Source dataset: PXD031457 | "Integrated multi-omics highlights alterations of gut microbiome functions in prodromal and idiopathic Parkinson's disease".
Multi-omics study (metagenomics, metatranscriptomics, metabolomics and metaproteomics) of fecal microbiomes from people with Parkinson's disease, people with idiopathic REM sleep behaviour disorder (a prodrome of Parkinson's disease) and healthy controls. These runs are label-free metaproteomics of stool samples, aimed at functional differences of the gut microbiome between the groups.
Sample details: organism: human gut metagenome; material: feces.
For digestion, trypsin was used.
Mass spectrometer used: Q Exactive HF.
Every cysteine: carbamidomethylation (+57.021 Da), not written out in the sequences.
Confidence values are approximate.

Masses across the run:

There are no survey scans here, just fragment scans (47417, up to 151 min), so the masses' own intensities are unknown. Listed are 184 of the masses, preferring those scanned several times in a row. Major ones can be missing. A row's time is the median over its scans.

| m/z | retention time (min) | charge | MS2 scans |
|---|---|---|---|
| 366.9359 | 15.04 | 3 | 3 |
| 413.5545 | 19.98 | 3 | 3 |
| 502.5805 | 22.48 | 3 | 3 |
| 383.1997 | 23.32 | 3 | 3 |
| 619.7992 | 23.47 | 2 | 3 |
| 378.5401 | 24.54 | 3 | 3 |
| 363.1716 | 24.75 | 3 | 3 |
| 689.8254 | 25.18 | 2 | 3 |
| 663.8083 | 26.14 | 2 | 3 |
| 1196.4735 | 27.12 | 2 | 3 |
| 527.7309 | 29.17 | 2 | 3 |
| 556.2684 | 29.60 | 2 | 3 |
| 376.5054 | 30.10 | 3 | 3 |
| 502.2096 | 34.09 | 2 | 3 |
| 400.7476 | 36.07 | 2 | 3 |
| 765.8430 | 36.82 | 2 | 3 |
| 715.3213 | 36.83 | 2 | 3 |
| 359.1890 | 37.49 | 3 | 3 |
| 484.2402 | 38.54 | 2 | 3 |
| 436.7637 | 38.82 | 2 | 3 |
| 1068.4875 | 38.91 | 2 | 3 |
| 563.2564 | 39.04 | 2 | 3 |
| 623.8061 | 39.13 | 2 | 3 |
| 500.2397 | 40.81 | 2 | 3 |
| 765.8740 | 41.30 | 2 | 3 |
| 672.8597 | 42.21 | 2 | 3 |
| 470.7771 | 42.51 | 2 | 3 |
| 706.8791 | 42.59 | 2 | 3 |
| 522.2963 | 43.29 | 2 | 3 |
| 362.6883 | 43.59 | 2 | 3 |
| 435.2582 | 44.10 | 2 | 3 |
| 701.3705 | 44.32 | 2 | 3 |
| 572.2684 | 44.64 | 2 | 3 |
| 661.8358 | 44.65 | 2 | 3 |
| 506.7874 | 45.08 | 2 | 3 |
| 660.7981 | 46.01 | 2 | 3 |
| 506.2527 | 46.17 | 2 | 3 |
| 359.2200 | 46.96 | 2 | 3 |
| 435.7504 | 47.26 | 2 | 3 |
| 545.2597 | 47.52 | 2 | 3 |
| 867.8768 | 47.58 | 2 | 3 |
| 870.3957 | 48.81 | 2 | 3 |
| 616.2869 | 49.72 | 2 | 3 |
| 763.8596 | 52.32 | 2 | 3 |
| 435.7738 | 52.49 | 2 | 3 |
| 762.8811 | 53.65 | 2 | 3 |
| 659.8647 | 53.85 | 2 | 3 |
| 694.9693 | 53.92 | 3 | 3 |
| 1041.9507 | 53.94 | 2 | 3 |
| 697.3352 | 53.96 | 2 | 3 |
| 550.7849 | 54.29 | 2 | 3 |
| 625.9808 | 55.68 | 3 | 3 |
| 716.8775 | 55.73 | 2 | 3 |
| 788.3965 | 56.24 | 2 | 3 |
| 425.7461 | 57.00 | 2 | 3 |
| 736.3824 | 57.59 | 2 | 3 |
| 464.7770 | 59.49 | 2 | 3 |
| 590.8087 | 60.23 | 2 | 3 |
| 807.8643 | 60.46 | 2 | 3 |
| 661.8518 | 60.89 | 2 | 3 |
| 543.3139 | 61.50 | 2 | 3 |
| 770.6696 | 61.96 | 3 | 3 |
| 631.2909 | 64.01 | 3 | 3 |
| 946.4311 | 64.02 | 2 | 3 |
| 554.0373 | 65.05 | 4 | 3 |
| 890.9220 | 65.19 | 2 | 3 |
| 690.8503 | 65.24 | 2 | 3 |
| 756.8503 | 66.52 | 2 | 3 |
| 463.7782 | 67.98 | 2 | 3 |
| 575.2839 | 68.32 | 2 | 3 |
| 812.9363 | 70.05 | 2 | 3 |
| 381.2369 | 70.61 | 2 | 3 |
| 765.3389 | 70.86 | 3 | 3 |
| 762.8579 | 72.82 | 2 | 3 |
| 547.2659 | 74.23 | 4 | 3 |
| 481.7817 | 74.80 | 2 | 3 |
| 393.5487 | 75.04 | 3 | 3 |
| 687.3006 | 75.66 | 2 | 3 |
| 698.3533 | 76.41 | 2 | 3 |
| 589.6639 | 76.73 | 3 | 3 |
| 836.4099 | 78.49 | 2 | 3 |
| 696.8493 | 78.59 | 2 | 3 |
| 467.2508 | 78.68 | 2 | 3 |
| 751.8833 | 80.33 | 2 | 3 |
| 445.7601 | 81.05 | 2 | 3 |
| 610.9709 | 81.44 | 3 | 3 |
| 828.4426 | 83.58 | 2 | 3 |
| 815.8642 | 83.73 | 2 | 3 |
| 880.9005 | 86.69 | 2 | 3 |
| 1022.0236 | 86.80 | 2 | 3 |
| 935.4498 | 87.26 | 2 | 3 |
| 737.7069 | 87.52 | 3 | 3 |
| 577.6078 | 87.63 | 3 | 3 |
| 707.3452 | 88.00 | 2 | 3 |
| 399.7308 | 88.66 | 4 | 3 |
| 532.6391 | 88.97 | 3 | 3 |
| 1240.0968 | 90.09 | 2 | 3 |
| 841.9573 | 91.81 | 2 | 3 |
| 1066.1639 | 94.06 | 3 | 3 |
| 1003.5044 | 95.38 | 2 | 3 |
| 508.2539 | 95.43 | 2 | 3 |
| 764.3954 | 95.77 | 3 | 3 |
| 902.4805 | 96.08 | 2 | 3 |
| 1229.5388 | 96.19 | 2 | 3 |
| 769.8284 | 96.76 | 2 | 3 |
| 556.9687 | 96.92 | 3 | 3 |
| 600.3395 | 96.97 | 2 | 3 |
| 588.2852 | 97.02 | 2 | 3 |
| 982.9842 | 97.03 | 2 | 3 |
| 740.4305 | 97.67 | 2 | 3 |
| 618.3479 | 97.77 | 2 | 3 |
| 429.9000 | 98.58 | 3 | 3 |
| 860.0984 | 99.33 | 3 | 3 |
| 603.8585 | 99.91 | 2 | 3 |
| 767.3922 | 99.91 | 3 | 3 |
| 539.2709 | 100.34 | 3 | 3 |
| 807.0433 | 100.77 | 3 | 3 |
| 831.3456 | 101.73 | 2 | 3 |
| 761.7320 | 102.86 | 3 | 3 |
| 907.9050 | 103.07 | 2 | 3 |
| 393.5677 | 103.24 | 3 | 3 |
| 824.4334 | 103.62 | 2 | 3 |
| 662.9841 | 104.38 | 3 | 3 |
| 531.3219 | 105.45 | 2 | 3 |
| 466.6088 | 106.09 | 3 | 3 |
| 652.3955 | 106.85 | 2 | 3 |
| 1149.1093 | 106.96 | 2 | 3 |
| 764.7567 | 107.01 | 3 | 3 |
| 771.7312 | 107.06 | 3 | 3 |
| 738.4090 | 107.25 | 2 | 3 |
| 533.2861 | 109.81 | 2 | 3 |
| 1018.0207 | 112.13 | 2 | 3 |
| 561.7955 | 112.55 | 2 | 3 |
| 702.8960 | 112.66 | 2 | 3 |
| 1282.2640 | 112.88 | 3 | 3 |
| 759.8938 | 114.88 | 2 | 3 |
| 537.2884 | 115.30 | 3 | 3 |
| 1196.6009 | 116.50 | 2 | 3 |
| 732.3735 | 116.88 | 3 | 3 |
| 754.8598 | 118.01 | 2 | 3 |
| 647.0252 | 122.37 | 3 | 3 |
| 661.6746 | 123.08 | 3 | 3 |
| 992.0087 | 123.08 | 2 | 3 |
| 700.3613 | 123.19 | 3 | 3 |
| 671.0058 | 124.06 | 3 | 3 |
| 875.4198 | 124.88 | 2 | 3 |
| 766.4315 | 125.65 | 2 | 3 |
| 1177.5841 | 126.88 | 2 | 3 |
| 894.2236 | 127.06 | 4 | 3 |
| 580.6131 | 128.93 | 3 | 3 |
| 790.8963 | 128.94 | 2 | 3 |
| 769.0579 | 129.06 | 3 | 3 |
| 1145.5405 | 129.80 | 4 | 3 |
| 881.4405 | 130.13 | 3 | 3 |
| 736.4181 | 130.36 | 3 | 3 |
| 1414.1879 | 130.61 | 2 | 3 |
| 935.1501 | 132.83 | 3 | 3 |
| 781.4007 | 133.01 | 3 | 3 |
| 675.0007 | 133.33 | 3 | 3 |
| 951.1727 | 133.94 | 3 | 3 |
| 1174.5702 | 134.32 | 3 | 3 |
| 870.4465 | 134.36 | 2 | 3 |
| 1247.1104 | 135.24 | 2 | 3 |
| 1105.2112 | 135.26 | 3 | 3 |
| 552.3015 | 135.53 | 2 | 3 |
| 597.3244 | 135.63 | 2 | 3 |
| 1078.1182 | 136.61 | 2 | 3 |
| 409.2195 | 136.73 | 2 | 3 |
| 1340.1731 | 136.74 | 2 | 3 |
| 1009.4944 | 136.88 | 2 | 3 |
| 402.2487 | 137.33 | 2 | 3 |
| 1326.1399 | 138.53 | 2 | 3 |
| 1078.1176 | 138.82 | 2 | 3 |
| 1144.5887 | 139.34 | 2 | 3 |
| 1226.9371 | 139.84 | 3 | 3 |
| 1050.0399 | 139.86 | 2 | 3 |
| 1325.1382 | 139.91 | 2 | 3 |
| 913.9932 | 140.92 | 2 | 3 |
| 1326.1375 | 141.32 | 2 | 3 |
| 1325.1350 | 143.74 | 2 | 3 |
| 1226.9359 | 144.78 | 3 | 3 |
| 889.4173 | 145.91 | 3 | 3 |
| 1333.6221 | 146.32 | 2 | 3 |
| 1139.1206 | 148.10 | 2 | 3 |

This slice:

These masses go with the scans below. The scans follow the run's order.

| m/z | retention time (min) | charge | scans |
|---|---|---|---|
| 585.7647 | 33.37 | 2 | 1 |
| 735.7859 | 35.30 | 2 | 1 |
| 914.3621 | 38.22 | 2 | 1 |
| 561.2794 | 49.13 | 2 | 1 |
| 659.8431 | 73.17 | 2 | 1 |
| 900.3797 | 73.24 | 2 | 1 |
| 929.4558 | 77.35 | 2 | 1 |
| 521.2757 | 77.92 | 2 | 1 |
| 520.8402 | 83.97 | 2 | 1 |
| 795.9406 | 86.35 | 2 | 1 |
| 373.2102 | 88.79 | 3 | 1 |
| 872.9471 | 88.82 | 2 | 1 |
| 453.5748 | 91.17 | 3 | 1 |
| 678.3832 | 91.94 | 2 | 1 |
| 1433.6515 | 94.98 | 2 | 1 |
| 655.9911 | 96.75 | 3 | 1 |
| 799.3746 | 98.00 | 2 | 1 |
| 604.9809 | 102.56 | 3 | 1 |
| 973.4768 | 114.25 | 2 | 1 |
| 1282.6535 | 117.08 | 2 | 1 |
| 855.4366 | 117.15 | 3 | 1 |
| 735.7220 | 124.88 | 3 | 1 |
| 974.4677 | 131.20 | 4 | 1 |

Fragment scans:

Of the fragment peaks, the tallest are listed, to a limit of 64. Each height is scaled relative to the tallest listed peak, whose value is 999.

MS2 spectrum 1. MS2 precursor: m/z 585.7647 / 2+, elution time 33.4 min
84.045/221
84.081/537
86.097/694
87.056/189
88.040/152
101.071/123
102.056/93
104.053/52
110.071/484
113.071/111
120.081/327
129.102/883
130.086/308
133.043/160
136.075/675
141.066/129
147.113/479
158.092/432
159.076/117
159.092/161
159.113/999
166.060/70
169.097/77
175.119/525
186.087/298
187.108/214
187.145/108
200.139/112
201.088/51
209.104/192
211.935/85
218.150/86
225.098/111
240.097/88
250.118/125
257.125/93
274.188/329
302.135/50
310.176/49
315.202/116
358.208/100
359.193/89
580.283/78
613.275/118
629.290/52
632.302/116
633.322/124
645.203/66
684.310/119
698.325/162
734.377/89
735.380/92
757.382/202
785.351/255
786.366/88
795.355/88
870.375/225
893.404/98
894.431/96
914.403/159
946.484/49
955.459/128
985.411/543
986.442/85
First choice: NAAETAMYGSR
Posterior probability: 0.99
Labelled peaks: imm(Y) (136.075), y1 (175.119), a2 (158.092), b2 (186.087), y7 (785.351), imm(E-18) (84.045), a1 (87.056), y8 (914.403), y6 (684.310), y5 (613.275), b3 (257.125), imm(E) (102.056), b3-17 (240.097), imm(M) (104.053), internal AET (302.135)

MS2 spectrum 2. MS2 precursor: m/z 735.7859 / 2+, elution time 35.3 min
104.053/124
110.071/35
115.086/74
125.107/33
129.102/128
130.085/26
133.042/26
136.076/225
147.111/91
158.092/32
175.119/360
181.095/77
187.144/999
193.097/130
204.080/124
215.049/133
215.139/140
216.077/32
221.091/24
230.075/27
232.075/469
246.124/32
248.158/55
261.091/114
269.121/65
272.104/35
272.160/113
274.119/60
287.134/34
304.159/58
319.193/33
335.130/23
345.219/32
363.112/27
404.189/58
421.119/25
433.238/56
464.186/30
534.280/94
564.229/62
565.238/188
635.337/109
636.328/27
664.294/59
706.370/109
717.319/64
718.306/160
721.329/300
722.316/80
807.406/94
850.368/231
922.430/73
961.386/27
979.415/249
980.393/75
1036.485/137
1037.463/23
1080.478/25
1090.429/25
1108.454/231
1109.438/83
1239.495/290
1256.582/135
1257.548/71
First choice: ACMEEEGVTCER
Posterior probability: 0.99
Labelled peaks: b2 (232.075), y1 (175.119), y6 (721.329), y10 (1239.495), y8 (979.415), y7 (850.368), y9 (1108.454), y4 (565.238), imm(M) (104.053), a2 (204.080), y2 (304.159), y2-17 (287.134), y1-17 (158.092), y3 (464.186), b3 (363.112), imm(C(cam)) (133.042), internal CME (421.119)

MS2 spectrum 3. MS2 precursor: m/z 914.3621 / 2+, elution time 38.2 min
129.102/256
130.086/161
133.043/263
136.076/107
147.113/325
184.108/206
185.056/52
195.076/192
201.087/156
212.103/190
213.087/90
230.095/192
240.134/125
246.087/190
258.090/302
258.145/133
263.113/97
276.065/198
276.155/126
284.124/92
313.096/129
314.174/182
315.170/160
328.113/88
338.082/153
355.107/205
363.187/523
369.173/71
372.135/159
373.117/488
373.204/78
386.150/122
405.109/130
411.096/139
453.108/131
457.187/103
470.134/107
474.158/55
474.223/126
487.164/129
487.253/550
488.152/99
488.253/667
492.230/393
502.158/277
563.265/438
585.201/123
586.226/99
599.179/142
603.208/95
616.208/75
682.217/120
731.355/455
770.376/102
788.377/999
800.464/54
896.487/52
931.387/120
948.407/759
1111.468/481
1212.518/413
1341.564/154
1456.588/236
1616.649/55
First choice: NPCDETYCGPAAESEK
Posterior probability: 0.99
Labelled peaks: y8 (788.377), y9 (948.407), y3 (363.187), internal PCD (373.117), y10 (1111.468), y7 (731.355), y5 (563.265), y11 (1212.518), y4 (492.230), y1 (147.113), internal PC (258.090), internal PCDE (502.158), imm(C(cam)) (133.043), y1-18 (129.102), y13 (1456.588), a2 (184.108), b3-17 (355.107), internal CD (276.065), b2-17 (195.076), internal PC-28 (230.095), b2 (212.103), y1-17 (130.086), b3 (372.135), internal AE (201.087), y12 (1341.564), b5-17 (599.179), y2-18 (258.145), internal CDE (405.109), b4 (487.164), y4-18 (474.223), y2 (276.155), internal PAA (240.134), internal CGPA (386.150), y9-17 (931.387), imm(Y) (136.076), b4-17 (470.134), internal PCDET (603.208), b5 (616.208)

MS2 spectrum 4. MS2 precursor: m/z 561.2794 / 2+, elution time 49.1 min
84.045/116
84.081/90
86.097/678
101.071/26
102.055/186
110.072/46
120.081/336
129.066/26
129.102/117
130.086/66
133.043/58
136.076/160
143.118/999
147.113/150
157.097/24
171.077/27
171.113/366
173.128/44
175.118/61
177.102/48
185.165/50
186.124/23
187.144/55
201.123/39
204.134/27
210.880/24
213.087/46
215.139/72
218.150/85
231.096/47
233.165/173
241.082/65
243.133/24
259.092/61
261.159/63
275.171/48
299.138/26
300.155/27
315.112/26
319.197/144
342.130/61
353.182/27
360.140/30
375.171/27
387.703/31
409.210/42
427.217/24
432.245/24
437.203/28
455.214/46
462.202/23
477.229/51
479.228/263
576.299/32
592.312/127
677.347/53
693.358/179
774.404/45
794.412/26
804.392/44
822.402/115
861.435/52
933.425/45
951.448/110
First choice: GLEETICTAK
Posterior probability: 0.99
Labelled peaks: a2 (143.118), imm(L/I) (86.097), b2 (171.113), y4 (479.228), imm(E) (102.055), y6 (693.358), y1 (147.113), y3 (319.197), y5 (592.312), y1-18 (129.102), imm(E-18) (84.045), y7 (822.402), y8 (951.448), imm(K-17) (84.081), y2 (218.150), internal TI (215.139), y1-17 (130.086), internal EE-18 (241.082), internal EE (259.092), internal EET-18 (342.130), imm(C(cam)) (133.043), internal TI-28 (187.144), internal ET (231.096), internal ET-18 (213.087), y8-18 (933.425), y7-18 (804.392), y2-17 (201.123), internal EET (360.140), internal TIC (375.171), b3 (300.155), internal LE (243.133), y4-17 (462.202)

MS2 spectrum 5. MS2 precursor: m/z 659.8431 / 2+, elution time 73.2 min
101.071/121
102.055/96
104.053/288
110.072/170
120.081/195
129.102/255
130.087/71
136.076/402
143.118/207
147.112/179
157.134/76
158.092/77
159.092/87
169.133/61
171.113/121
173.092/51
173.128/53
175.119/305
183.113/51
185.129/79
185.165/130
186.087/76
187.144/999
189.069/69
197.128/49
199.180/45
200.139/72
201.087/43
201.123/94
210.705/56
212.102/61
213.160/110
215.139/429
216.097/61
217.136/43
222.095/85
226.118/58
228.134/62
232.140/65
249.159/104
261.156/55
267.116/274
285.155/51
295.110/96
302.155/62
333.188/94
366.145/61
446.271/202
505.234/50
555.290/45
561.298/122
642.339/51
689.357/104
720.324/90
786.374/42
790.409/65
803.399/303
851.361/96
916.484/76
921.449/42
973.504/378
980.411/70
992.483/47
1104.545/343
First choice: TLMGLNQDLTGR
Posterior probability: 0.99
Labelled peaks: a2 (187.144), b2 (215.139), y9 (973.504), y10 (1104.545), y1 (175.119), y7 (803.399), imm(M) (104.053), internal GL-28 (143.118), y4 (446.271), y5 (561.298), imm(Q) (101.071), internal GL (171.113), y6 (689.357), y3 (333.188), y1-17 (158.092), y8 (916.484), internal LN-28 (200.139), internal MG (189.069), y2 (232.140), internal LN (228.134), internal LMG (302.155), internal GLN (285.155), b2-18 (197.128), y7-17 (786.374)

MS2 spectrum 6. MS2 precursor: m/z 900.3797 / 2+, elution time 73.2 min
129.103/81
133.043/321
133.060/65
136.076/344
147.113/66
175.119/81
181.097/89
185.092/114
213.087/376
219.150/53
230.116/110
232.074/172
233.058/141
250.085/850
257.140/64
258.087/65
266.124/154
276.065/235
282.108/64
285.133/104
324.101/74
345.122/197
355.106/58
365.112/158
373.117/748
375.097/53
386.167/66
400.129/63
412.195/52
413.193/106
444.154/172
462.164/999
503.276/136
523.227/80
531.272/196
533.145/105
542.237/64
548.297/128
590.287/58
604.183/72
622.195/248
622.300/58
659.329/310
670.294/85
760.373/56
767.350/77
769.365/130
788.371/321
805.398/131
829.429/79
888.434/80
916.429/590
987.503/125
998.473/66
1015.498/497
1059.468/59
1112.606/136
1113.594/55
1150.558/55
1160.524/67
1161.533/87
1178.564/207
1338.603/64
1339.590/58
First choice: FVFHQEQVYCPDCA
Posterior probability: 0.99
Labelled peaks: y4 (462.164), y2 (250.085), internal CPD (373.117), b7 (916.429), b8 (1015.498), internal PD (213.087), imm(Y) (136.076), imm(C(cam)) (133.043), b6 (788.371), b5 (659.329), y5 (622.195), internal DC (276.065), b9 (1178.564), b4 (531.272), y2-18 (232.074), y4-18 (444.154), y3 (365.112), internal HQ (266.124), a4 (503.276), a8 (987.503), internal PD-28 (185.092), internal FHQ (413.193), internal CPDC (533.145), internal FH (285.133), b9-17 (1161.533), internal HQEQ (523.227), a7 (888.434), internal YC (324.101), y5-18 (604.183), b8-17 (998.473), internal QEQ (386.167), internal FHQE (542.237), b10 (1338.603), internal FH-28 (257.140), a6 (760.373), a2 (219.150)

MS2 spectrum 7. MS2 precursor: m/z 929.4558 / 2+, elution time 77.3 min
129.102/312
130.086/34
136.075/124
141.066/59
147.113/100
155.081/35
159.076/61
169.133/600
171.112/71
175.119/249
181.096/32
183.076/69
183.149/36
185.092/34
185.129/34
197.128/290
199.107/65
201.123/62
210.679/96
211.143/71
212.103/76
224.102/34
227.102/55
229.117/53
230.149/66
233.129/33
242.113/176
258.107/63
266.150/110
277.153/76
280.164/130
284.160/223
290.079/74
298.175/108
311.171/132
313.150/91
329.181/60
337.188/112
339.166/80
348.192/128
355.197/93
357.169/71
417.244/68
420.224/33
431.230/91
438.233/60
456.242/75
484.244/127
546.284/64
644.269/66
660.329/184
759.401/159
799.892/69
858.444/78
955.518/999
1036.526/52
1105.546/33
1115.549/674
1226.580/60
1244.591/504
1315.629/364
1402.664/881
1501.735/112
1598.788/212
First choice: GTTPVSAECPVVNELER
Posterior probability: 0.99
Labelled peaks: y8 (955.518), y12 (1402.664), y9 (1115.549), internal PV-28 (169.133), y10 (1244.591), y11 (1315.629), internal PV (197.128), y1 (175.119), internal PVS (284.160), y14 (1598.788), y5 (660.329), b3-18 (242.113), y6 (759.401), internal TPV-18 (280.164), y13 (1501.735), internal PVS-18 (266.150), internal TPV (298.175), internal PVSA (355.197), b4-18 (339.166), b5 (456.242), internal EC (290.079), internal TP-28 (171.112), y14^2 (799.892), y3 (417.244), internal PVSAEC (644.269), internal TP (199.107), y4 (546.284), b2 (159.076), b5-18 (438.233), y10-18 (1226.580), b2-18 (141.066), internal TP-18 (181.096)

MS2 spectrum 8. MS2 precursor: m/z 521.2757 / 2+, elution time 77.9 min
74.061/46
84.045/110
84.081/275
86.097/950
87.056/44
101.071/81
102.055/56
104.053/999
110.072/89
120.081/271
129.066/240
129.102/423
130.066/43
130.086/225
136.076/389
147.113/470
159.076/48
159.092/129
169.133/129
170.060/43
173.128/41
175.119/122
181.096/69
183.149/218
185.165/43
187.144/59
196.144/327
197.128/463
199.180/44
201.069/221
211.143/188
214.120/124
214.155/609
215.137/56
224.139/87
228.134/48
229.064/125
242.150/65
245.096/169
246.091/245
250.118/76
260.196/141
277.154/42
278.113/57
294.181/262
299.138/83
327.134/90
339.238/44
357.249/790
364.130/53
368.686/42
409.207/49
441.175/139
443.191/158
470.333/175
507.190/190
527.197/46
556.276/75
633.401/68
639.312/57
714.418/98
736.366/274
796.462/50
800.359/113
First choice: MNYYLPLK
Posterior probability: 0.99
Labelled peaks: imm(M) (104.053), imm(L/I) (86.097), y3 (357.249), y1 (147.113), y1-18 (129.102), imm(Y) (136.076), imm(K-17) (84.081), b2 (246.091), y1-17 (130.086), internal LP-28 (183.149), internal LP (211.143), y4 (470.333), y2 (260.196), internal NYY (441.175), b2-17 (229.064), internal YY (327.134), internal YY-28 (299.138), internal NY-28 (250.118), y5 (633.401), internal NY (278.113), y6 (796.462), imm(N) (87.056), y3-18 (339.238), internal YL (277.154)

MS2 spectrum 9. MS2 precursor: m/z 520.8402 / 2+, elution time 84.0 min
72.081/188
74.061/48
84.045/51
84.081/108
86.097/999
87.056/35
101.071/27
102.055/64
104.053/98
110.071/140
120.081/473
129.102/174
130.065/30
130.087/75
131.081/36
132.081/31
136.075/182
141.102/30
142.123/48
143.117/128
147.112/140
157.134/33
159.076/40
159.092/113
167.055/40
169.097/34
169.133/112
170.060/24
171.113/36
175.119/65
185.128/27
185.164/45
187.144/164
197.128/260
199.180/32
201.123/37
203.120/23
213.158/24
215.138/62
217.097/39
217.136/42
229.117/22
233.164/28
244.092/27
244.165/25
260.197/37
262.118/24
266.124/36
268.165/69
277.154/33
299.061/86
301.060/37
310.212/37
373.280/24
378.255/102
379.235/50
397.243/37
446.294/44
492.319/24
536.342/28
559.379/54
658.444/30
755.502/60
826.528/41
First choice: not identified

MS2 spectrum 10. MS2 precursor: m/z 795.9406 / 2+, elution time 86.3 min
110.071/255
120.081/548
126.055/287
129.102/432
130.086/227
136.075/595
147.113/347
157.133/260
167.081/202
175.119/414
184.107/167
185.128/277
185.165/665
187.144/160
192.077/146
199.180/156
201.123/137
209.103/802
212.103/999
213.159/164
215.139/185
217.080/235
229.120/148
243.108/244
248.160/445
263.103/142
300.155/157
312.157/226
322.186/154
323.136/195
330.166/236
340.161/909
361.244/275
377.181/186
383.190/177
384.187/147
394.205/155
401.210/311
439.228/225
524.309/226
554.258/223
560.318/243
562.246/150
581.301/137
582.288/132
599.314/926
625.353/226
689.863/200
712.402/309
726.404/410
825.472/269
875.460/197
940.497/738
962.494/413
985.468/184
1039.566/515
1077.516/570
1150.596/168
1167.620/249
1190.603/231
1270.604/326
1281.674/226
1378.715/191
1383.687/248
First choice: VIPNQVDVTTYLTK
Posterior probability: 0.99
Labelled peaks: internal PNQ (340.161), y8 (940.497), a2 (185.165), imm(Y) (136.075), y9 (1039.566), y2 (248.160), y1-18 (129.102), y6 (726.404), y1 (147.113), y3 (361.244), y7 (825.472), y10 (1167.620), y1-17 (130.086), y4 (524.309), y5 (625.353), y11 (1281.674), internal PNQV (439.228), internal PNQVD (554.258), y12^2 (689.863), y12 (1378.715), y10-17 (1150.596), b2 (213.159)

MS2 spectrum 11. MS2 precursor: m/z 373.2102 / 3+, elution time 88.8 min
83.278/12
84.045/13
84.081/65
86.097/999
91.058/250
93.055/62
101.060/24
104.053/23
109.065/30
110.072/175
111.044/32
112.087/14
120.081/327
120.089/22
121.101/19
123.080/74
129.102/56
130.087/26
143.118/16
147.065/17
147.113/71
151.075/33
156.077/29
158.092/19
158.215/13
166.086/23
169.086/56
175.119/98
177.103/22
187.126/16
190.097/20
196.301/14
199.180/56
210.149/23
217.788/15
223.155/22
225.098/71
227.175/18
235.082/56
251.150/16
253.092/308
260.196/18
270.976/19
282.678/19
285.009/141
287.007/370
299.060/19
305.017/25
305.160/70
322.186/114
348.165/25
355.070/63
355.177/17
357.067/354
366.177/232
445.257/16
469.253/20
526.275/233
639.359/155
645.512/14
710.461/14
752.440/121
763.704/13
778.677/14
First choice: IDHILGFFR
Posterior probability: 0.99
Labelled peaks: imm(L/I) (86.097), imm(F) (120.081), internal DH (253.092), y4 (526.275), b3 (366.177), imm(H) (110.072), y5 (639.359), y6 (752.440), y2 (322.186), y1 (175.119), internal DH-28 (225.098), y2-17 (305.160), internal IL-28 (199.180), b3-18 (348.165), internal HI-28 (223.155), y3 (469.253), y1-17 (158.092), internal IL (227.175), internal HI (251.150), y7^2 (445.257), imm(R-17) (112.087)

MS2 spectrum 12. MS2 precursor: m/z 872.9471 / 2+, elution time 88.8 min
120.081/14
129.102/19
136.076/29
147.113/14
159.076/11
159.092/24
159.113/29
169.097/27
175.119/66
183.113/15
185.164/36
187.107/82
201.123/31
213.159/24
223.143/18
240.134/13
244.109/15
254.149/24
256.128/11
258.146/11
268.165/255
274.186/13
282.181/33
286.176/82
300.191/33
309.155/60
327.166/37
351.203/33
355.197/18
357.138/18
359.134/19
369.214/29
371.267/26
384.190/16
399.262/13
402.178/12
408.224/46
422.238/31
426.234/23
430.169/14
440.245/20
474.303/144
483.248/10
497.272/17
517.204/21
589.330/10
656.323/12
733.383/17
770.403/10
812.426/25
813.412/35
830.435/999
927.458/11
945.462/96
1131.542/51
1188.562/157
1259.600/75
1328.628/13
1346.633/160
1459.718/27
First choice: VSVISAGWDPGSDSIVR
Posterior probability: 0.99
Labelled peaks: y8 (830.435), b3-18 (268.165), y13 (1346.633), y11 (1188.562), y4 (474.303), y9 (945.462), b2 (187.107), b3 (286.176), y12 (1259.600), y1 (175.119), y10 (1131.542), internal VI-28 (185.164), y8-17 (813.412), internal SVI (300.191), internal SVI-18 (282.181), internal IS (201.123), a2 (159.113), y14 (1459.718), b2-18 (169.097), a4 (371.267), y8-18 (812.426), internal VI (213.159), imm(W) (159.092), internal GWD (359.134), internal DPGS (357.138), y7 (733.383), internal GW (244.109), internal IS-18 (183.113), internal AGWD (430.169), y2 (274.186), y13-18 (1328.628), b4 (399.262), internal SAGW (402.178), y9-18 (927.458), internal SA (159.076), y5 (589.330)

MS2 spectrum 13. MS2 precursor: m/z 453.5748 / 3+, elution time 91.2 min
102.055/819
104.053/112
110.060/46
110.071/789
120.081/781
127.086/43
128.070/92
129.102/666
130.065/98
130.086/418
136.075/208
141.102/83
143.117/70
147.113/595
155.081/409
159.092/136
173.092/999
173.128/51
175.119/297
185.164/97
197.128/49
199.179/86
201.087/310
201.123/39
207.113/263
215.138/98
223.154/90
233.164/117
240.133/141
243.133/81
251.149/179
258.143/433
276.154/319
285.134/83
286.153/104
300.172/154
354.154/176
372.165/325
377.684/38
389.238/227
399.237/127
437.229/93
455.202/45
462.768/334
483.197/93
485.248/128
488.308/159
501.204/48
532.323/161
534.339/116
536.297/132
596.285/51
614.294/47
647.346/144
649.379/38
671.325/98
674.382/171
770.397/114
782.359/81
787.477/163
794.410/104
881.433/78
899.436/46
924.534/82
First choice: AESFHLWVIEK
Posterior probability: 0.99
Labelled peaks: a2 (173.092), imm(E) (102.055), imm(H) (110.071), imm(F) (120.081), y1-18 (129.102), y1 (147.113), y2-18 (258.143), y1-17 (130.086), y7^2 (462.768), internal SFH (372.165), y2 (276.154), b2 (201.087), y3 (389.238), internal HL (251.149), internal SFH-18 (354.154), y5 (674.382), y6 (787.477), y4 (488.308), internal LW (300.172), imm(W) (159.092), y8^2 (536.297), internal SFHL (485.248), internal LWV (399.237), internal WV (286.153), internal IE-28 (215.138), internal HLW (437.229), internal HL-28 (223.154), internal FH (285.134), y7 (924.534), internal IE (243.133)

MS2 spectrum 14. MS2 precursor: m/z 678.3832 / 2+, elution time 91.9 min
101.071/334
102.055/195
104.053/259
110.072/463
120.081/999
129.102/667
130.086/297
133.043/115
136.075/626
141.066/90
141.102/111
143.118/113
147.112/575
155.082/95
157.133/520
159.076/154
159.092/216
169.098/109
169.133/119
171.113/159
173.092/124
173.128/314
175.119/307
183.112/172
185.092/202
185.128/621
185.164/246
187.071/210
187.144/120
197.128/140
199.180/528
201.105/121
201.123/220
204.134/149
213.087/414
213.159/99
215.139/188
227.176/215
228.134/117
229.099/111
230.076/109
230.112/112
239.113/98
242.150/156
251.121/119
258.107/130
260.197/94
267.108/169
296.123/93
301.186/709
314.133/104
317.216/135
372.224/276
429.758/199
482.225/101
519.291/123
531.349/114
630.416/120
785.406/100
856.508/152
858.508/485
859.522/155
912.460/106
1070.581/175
First choice: LATPDPMVTIGLK
Posterior probability: 0.99
Labelled peaks: y1-18 (129.102), b2 (185.128), y1 (147.112), a2 (157.133), y8 (858.508), y1-17 (130.086), y7-18^2 (372.224), imm(M) (104.053), y8^2 (429.758), y10 (1070.581), y3 (317.216), y6 (630.416), y5 (531.349), internal TPD (314.133), y2 (260.197), internal TPD-18 (296.123)

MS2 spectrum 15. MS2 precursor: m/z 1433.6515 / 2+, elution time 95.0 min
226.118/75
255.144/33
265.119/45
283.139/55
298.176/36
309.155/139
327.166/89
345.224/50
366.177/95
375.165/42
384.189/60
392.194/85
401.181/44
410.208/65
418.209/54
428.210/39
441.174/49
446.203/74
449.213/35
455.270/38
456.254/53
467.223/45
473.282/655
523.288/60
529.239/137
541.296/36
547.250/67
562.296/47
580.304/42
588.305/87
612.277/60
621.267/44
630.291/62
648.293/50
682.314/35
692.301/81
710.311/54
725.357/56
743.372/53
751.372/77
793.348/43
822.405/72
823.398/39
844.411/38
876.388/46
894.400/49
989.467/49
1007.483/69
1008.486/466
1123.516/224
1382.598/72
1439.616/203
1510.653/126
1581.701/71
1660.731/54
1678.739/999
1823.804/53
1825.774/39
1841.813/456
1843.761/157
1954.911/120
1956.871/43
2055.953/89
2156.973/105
First choice: YTYGPGATTIYPAAGGSDDWAYDQGIR
Posterior probability: 0.99
Labelled peaks: y16 (1678.739), y4 (473.282), y8 (1008.486), y17 (1841.813), y9 (1123.516), y13 (1439.616), y14 (1510.653), y18 (1954.911), y20 (2156.973), y19 (2055.953), internal PGAT (327.166), y5 (588.305), b7-18 (692.301), y6 (751.372), internal PGA (226.118), y7 (822.405), y12 (1382.598), y15 (1581.701), b10-18 (1007.483), internal GPGA (283.139), y16-18 (1660.731), b7 (710.311), y17-18 (1823.804), y4-17 (456.254), y3 (345.224), b9-18 (894.400), b2 (265.119), b6-18 (621.267), b8-18 (793.348), internal YGPG (375.165), internal PGATT (428.210), y4-18 (455.270), internal PGATTI (541.296), a7 (682.314)

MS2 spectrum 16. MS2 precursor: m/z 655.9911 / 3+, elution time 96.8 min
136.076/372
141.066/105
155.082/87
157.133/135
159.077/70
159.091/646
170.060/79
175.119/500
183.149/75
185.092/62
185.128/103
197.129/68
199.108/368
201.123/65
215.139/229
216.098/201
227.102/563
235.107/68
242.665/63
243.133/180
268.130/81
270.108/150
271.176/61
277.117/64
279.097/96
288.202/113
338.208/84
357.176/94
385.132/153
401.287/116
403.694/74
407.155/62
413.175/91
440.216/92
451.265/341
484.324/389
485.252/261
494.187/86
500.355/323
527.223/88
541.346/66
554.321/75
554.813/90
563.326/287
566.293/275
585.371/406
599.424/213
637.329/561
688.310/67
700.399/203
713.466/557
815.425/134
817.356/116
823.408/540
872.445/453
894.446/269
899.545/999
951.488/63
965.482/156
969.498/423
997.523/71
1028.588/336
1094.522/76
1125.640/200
First choice: IAPSTATTEEAAWADYIR
Posterior probability: 0.99
Labelled peaks: imm(W) (159.091), y5 (637.329), y6 (823.408), y1 (175.119), imm(Y) (136.076), y3 (451.265), y4 (566.293), y7 (894.446), y8 (965.482), a2 (157.133), y2 (288.202), b2 (185.128), internal APST (357.176), y9 (1094.522), y6-17^2 (403.694), y2-17 (271.176)

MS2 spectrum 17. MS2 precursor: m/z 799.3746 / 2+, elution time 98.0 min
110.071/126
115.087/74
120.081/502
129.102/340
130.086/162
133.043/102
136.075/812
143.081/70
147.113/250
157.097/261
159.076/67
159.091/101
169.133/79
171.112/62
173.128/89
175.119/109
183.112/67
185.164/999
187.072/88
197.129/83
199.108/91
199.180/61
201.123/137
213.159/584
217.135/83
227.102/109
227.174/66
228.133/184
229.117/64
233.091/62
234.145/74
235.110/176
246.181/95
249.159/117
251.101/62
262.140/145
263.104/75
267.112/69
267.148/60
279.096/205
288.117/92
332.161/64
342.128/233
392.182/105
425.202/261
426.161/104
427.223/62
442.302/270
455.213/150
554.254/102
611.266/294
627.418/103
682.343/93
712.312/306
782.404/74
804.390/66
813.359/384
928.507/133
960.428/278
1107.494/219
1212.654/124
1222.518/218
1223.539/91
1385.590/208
First choice: VLYDFFTTGEYDK
Posterior probability: 0.99
Labelled peaks: a2 (185.164), imm(Y) (136.075), b2 (213.159), imm(F) (120.081), y7 (813.359), y1-18 (129.102), y6 (712.312), y5 (611.266), y8 (960.428), y3 (425.202), y1 (147.113), y9 (1107.494), y10 (1222.518), y11 (1385.590), internal YD (279.096), y1-17 (130.086), y2 (262.140), internal LYD (392.182), internal TGE (288.117), internal GE (187.072), internal DF (263.104), internal TG (159.076), internal YD-28 (251.101)

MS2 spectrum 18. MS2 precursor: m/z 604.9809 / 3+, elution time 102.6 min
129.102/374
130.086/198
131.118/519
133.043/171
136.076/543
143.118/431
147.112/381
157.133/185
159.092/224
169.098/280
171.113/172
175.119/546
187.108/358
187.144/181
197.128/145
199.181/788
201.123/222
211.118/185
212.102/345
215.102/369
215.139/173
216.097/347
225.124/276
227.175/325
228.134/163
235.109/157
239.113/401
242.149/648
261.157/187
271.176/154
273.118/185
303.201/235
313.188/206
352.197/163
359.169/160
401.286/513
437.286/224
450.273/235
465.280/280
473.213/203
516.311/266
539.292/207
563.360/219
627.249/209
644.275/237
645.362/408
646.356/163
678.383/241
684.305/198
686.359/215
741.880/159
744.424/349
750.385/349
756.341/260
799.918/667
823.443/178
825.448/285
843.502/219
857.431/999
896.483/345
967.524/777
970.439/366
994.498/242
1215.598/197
First choice: VDVQRPCDVVEDILR
Posterior probability: 0.99
Labelled peaks: y14^2 (857.431), y13^2 (799.918), y1 (175.119), y3 (401.286), y5 (645.362), b2 (215.102), b8 (970.439), a2 (187.108), y6 (744.424), y12^2 (750.385), y4 (516.311), y11^2 (686.359), y10 (1215.598), imm(C(cam)) (133.043), y2-17 (271.176)

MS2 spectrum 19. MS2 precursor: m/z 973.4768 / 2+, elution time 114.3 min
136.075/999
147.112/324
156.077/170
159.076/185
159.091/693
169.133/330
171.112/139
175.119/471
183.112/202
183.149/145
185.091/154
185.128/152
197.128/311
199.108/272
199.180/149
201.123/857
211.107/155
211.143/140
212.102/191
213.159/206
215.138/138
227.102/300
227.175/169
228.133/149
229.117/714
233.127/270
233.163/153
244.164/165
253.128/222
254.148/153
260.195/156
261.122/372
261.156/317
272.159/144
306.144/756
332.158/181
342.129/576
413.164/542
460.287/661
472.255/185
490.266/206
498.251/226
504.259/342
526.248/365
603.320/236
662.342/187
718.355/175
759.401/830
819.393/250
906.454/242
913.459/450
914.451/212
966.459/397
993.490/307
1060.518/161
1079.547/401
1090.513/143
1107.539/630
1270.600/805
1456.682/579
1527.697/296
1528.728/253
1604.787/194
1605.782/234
First choice: TGFLAWYNSFPSDATLR
Posterior probability: 0.99
Labelled peaks: imm(Y) (136.075), y7 (759.401), y11 (1270.600), b3 (306.144), imm(W) (159.091), y4 (460.287), y10 (1107.539), y12 (1456.682), y1 (175.119), internal TL-18 (197.128), y9 (993.490), y8 (906.454), b5 (490.266), y6 (662.342), b2 (159.076), b5-18 (472.255), internal SFP (332.158), internal PS (185.091), internal LA (185.128), y10-17 (1090.513), internal TL (215.138)

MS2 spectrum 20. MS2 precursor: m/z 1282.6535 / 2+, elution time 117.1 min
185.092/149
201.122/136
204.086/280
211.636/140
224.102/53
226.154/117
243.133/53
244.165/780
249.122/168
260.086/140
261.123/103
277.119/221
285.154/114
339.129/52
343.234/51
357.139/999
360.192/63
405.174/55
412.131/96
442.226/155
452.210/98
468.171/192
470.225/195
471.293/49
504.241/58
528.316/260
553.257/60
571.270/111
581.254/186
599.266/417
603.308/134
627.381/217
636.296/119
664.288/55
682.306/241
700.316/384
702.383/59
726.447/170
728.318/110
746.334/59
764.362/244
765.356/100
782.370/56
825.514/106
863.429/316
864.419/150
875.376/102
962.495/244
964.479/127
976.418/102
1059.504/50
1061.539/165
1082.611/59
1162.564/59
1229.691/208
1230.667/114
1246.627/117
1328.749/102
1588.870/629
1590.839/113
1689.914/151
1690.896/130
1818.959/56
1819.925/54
First choice: FEPSGDLETPYVFEQVVVGGAVPK
Posterior probability: 0.99
Labelled peaks: internal PSGD (357.139), y2 (244.165), y15 (1588.870), internal PSGDLE (599.266), y6 (528.316), internal PYVFEQ (764.362), b2 (277.119), y7 (627.381), y12 (1229.691), internal PSGDL (470.225), y8 (726.447), a2 (249.122), y16 (1689.914), internal SGD (260.086), y2-18 (226.154), internal VGGA (285.154), b7-18 (728.318), y9 (825.514), y13 (1328.749), b8 (875.376), b9 (976.418), internal PYV (360.192), y11 (1082.611), b7 (746.334), internal VFEQ (504.241), y17 (1818.959), internal FEQ (405.174), y3 (343.234), y5 (471.293)

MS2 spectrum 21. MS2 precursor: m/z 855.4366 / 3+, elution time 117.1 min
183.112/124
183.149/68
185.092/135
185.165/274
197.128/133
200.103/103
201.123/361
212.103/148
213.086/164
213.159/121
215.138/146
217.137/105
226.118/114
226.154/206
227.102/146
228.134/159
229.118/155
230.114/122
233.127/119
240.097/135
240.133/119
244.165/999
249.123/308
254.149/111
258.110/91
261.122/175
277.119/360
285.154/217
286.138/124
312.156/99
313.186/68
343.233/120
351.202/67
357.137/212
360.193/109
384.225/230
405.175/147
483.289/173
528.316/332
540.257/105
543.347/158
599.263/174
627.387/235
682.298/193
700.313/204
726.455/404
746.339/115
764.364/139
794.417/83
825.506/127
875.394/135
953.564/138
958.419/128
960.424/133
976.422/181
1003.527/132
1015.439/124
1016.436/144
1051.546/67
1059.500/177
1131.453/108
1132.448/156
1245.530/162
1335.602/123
The same neutral mass as scan 20, in a different charge state and at about the same time. Recurring here: scan 20's b8, b9, y2, y3, y6, y7, y8 and y9.
First choice: FEPSGDLETPYVFEQVVVGGAVPK
Posterior probability: 0.99
Labelled peaks: y2 (244.165), y8 (726.455), b2 (277.119), y6 (528.316), a2 (249.123), y7 (627.387), internal VGGA (285.154), y2-18 (226.154), b9 (976.422), internal PSGDLE (599.263), internal GAV (228.134), internal FEQ (405.175), internal PYVFEQ (764.364), y10 (953.564), b8 (875.394), b9-18 (958.419), y9 (825.506), internal GDL (286.138), b12 (1335.602), y3 (343.233), b7 (746.339), internal PYV (360.193), internal VVGG (313.186)

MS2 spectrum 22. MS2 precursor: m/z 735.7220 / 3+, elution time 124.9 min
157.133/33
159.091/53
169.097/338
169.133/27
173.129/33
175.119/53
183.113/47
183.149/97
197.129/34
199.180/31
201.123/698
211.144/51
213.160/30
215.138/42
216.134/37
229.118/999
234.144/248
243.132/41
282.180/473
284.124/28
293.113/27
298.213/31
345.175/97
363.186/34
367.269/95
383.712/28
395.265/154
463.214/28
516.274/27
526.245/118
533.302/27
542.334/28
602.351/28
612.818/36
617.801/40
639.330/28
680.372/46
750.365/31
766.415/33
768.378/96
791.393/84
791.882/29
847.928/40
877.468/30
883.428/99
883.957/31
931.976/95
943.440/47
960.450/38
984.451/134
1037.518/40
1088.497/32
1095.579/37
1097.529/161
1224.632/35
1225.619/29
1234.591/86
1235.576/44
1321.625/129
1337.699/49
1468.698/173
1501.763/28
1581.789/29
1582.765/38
First choice: VELPALIFSHLTDELYESK at M+1
Posterior probability: 0.99
Labelled peaks: b2 (229.118), a2 (201.123), internal LPA (282.180), internal PA (169.097), y2 (234.144), y12 (1468.698), y9 (1097.529), internal LPAL (395.265), y8 (984.451), y11 (1321.625), y4 (526.245), internal LP-28 (183.149), y3-18 (345.175), y6 (768.378), y16^2 (931.976), y10 (1234.591), y13^2 (791.393), internal LP (211.144), internal LT (215.138), internal EL (243.132), y14^2 (847.928), y10^2 (617.801), y2-18 (216.134), y3 (363.186), internal LT-18 (197.129), y6-18 (750.365), internal ALI (298.213), y13 (1581.789), internal PALIF (542.334), y5 (639.330), internal YE (293.113)

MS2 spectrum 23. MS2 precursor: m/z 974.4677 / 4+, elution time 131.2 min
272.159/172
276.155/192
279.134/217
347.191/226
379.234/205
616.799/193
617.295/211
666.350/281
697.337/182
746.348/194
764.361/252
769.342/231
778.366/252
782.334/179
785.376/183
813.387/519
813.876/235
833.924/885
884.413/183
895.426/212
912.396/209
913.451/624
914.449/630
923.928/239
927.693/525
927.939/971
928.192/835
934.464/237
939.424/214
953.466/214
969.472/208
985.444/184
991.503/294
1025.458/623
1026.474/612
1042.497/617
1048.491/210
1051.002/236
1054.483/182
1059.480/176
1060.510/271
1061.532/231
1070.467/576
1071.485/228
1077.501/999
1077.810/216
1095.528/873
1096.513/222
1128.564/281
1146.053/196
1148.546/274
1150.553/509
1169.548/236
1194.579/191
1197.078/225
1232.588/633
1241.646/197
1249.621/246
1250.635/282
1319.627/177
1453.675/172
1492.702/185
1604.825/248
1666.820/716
First choice: SVPPAITADTGMDVFTHALESYVSTAHNEFSSALAEK at M+1
Posterior probability: 0.90
Labelled peaks: y20^2 (1077.501), y35^4 iso1 (927.939), y10 (1095.528), y35^4 iso2 (928.192), y11 (1232.588), y35^4 (927.693), y21^3 (764.361), y3 (347.191), y11^2 iso1 (617.295), y21^2 (1146.053), y14^2 (746.348), y11^2 (616.799), y2 (276.155), y18^2 (985.444), y24^2 (1319.627)

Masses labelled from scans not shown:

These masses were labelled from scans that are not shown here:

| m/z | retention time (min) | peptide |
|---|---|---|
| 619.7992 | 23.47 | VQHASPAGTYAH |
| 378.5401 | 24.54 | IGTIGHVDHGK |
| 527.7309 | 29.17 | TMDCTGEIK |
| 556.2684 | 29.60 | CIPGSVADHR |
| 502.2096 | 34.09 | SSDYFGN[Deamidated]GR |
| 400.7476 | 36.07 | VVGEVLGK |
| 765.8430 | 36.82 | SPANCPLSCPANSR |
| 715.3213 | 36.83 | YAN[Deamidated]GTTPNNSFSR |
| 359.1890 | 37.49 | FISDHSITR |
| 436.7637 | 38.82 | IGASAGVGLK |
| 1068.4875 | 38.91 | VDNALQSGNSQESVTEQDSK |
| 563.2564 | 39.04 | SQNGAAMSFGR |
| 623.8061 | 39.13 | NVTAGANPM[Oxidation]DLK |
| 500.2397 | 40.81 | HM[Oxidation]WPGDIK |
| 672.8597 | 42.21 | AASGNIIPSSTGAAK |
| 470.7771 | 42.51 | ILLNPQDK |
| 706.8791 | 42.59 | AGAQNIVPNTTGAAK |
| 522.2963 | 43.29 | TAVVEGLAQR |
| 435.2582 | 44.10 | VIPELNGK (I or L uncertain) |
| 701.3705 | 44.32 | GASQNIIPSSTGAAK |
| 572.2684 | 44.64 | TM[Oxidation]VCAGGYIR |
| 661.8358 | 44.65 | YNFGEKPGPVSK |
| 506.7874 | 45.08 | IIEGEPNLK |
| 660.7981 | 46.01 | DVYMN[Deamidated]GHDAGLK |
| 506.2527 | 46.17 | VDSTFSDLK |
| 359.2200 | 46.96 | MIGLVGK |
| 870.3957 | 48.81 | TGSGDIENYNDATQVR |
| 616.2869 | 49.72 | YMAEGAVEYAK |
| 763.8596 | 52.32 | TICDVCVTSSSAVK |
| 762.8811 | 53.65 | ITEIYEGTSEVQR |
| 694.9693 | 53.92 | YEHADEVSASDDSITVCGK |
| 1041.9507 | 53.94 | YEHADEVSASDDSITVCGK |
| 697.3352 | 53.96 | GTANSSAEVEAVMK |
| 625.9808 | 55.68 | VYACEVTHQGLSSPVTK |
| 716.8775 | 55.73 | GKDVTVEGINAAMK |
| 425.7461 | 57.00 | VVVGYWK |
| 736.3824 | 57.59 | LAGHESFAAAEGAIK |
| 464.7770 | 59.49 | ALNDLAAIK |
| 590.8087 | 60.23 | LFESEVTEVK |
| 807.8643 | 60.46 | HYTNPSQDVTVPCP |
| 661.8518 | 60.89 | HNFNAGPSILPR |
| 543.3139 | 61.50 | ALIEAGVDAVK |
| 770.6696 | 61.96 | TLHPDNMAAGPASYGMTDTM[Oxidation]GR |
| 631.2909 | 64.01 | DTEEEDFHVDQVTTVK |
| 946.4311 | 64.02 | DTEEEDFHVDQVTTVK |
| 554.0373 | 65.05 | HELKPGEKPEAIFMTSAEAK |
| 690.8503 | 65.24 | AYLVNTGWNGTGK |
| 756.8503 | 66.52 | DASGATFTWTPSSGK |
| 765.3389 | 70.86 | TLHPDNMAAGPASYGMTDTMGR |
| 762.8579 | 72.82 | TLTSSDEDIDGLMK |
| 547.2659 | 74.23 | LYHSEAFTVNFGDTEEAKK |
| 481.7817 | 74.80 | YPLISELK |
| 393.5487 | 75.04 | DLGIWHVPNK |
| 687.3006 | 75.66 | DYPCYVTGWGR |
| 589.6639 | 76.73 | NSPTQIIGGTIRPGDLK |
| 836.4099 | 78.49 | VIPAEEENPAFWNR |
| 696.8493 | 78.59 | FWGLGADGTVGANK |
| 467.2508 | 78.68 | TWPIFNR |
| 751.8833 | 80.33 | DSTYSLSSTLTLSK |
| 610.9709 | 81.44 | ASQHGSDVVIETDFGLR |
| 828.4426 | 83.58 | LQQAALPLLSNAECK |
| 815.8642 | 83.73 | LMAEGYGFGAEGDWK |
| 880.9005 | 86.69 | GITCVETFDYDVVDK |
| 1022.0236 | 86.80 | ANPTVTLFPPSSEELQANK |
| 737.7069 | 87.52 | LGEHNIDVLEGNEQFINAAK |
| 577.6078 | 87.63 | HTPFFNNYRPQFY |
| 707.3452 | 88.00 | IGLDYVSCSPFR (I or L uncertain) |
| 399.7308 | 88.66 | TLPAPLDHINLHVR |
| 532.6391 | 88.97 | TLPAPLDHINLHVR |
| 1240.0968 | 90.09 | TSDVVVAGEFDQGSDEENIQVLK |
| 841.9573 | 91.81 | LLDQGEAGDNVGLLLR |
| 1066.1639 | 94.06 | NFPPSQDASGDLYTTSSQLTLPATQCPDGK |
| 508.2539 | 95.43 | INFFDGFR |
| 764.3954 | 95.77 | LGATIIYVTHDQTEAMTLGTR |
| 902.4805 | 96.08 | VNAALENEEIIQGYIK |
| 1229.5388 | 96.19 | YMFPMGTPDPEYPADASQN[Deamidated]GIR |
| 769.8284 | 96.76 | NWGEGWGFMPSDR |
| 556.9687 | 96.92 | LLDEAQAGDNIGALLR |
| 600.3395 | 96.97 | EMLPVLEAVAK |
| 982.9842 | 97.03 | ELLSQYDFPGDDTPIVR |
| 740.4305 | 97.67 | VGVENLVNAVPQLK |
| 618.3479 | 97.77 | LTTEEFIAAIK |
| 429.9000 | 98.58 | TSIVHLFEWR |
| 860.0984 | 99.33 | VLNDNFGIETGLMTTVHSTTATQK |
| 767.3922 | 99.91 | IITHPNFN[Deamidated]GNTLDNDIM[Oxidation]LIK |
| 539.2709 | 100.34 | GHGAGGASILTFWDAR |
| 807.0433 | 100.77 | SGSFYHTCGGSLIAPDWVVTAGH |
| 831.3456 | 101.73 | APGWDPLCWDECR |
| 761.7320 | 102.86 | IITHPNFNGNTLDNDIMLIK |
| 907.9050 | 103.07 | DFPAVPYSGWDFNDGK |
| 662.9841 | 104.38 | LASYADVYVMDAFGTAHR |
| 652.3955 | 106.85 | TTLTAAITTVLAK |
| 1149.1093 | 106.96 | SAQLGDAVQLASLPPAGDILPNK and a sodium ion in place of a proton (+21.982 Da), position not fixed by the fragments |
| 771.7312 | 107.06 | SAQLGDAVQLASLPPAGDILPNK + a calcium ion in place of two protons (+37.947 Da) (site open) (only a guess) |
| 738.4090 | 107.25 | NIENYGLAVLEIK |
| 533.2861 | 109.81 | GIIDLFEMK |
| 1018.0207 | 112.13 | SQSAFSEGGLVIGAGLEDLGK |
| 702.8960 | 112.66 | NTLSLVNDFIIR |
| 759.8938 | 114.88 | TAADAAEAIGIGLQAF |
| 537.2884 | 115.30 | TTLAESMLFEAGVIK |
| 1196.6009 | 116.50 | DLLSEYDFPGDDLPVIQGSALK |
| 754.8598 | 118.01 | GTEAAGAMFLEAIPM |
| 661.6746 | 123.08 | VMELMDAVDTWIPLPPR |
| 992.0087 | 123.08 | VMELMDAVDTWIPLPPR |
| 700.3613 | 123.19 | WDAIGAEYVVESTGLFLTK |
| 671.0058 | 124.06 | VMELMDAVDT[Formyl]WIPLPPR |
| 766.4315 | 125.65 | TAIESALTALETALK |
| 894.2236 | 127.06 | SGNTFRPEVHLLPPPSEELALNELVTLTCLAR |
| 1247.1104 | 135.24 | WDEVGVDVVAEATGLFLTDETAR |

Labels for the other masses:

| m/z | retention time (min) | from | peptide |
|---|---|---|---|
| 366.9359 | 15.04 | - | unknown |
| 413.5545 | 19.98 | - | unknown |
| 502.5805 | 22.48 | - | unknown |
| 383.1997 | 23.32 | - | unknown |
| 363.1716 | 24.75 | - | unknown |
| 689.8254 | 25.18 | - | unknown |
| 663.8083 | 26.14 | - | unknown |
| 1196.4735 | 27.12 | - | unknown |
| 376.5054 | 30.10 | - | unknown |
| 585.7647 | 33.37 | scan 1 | NAAETAMYGSR |
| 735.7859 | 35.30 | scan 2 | ACMEEEGVTCER |
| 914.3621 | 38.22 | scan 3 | NPCDETYCGPAAESEK |
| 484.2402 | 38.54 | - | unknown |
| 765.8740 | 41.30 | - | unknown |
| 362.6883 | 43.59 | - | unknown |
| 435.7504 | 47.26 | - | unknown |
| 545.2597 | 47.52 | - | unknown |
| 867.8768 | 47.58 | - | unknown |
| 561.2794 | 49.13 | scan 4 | GLEETICTAK |
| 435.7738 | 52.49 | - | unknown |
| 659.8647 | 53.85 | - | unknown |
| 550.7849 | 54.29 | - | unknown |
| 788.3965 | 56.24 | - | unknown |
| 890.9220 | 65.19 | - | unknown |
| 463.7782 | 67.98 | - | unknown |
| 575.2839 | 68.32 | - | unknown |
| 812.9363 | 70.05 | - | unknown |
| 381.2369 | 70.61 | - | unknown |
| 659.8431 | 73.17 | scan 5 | TLMGLNQDLTGR |
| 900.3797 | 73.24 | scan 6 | FVFHQEQVYCPDCA |
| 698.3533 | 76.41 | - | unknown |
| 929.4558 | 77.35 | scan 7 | GTTPVSAECPVVNELER |
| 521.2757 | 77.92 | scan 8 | MNYYLPLK |
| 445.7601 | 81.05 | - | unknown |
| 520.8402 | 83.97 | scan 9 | unknown |
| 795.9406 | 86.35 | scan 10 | VIPNQVDVTTYLTK |
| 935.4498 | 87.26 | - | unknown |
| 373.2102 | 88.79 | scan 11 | IDHILGFFR |
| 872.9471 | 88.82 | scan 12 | VSVISAGWDPGSDSIVR |
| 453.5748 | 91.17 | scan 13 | AESFHLWVIEK |
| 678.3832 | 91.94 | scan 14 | LATPDPMVTIGLK |
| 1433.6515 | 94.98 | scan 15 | YTYGPGATTIYPAAGGSDDWAYDQGIR |
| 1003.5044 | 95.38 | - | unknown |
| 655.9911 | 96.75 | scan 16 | IAPSTATTEEAAWADYIR |
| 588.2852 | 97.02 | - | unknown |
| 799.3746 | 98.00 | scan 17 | VLYDFFTTGEYDK |
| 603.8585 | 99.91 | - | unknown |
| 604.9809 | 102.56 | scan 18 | VDVQRPCDVVEDILR |
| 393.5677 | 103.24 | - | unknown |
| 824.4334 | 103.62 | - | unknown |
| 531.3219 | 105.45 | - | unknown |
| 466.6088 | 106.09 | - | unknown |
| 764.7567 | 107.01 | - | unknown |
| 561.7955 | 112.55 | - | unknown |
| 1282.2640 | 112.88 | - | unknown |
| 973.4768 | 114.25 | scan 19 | TGFLAWYNSFPSDATLR |
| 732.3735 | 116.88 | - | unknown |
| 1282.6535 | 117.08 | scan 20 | FEPSGDLETPYVFEQVVVGGAVPK |
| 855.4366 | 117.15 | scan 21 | FEPSGDLETPYVFEQVVVGGAVPK |
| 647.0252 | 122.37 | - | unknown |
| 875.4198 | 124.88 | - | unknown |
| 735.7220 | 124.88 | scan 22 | VELPALIFSHLTDELYESK at M+1 |
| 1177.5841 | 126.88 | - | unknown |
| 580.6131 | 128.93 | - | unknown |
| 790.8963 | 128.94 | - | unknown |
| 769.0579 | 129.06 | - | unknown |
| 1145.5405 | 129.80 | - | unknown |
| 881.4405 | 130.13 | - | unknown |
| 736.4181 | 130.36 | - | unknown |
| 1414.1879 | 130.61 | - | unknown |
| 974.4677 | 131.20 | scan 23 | SVPPAITADTGMDVFTHALESYVSTAHNEFSSALAEK at M+1 |
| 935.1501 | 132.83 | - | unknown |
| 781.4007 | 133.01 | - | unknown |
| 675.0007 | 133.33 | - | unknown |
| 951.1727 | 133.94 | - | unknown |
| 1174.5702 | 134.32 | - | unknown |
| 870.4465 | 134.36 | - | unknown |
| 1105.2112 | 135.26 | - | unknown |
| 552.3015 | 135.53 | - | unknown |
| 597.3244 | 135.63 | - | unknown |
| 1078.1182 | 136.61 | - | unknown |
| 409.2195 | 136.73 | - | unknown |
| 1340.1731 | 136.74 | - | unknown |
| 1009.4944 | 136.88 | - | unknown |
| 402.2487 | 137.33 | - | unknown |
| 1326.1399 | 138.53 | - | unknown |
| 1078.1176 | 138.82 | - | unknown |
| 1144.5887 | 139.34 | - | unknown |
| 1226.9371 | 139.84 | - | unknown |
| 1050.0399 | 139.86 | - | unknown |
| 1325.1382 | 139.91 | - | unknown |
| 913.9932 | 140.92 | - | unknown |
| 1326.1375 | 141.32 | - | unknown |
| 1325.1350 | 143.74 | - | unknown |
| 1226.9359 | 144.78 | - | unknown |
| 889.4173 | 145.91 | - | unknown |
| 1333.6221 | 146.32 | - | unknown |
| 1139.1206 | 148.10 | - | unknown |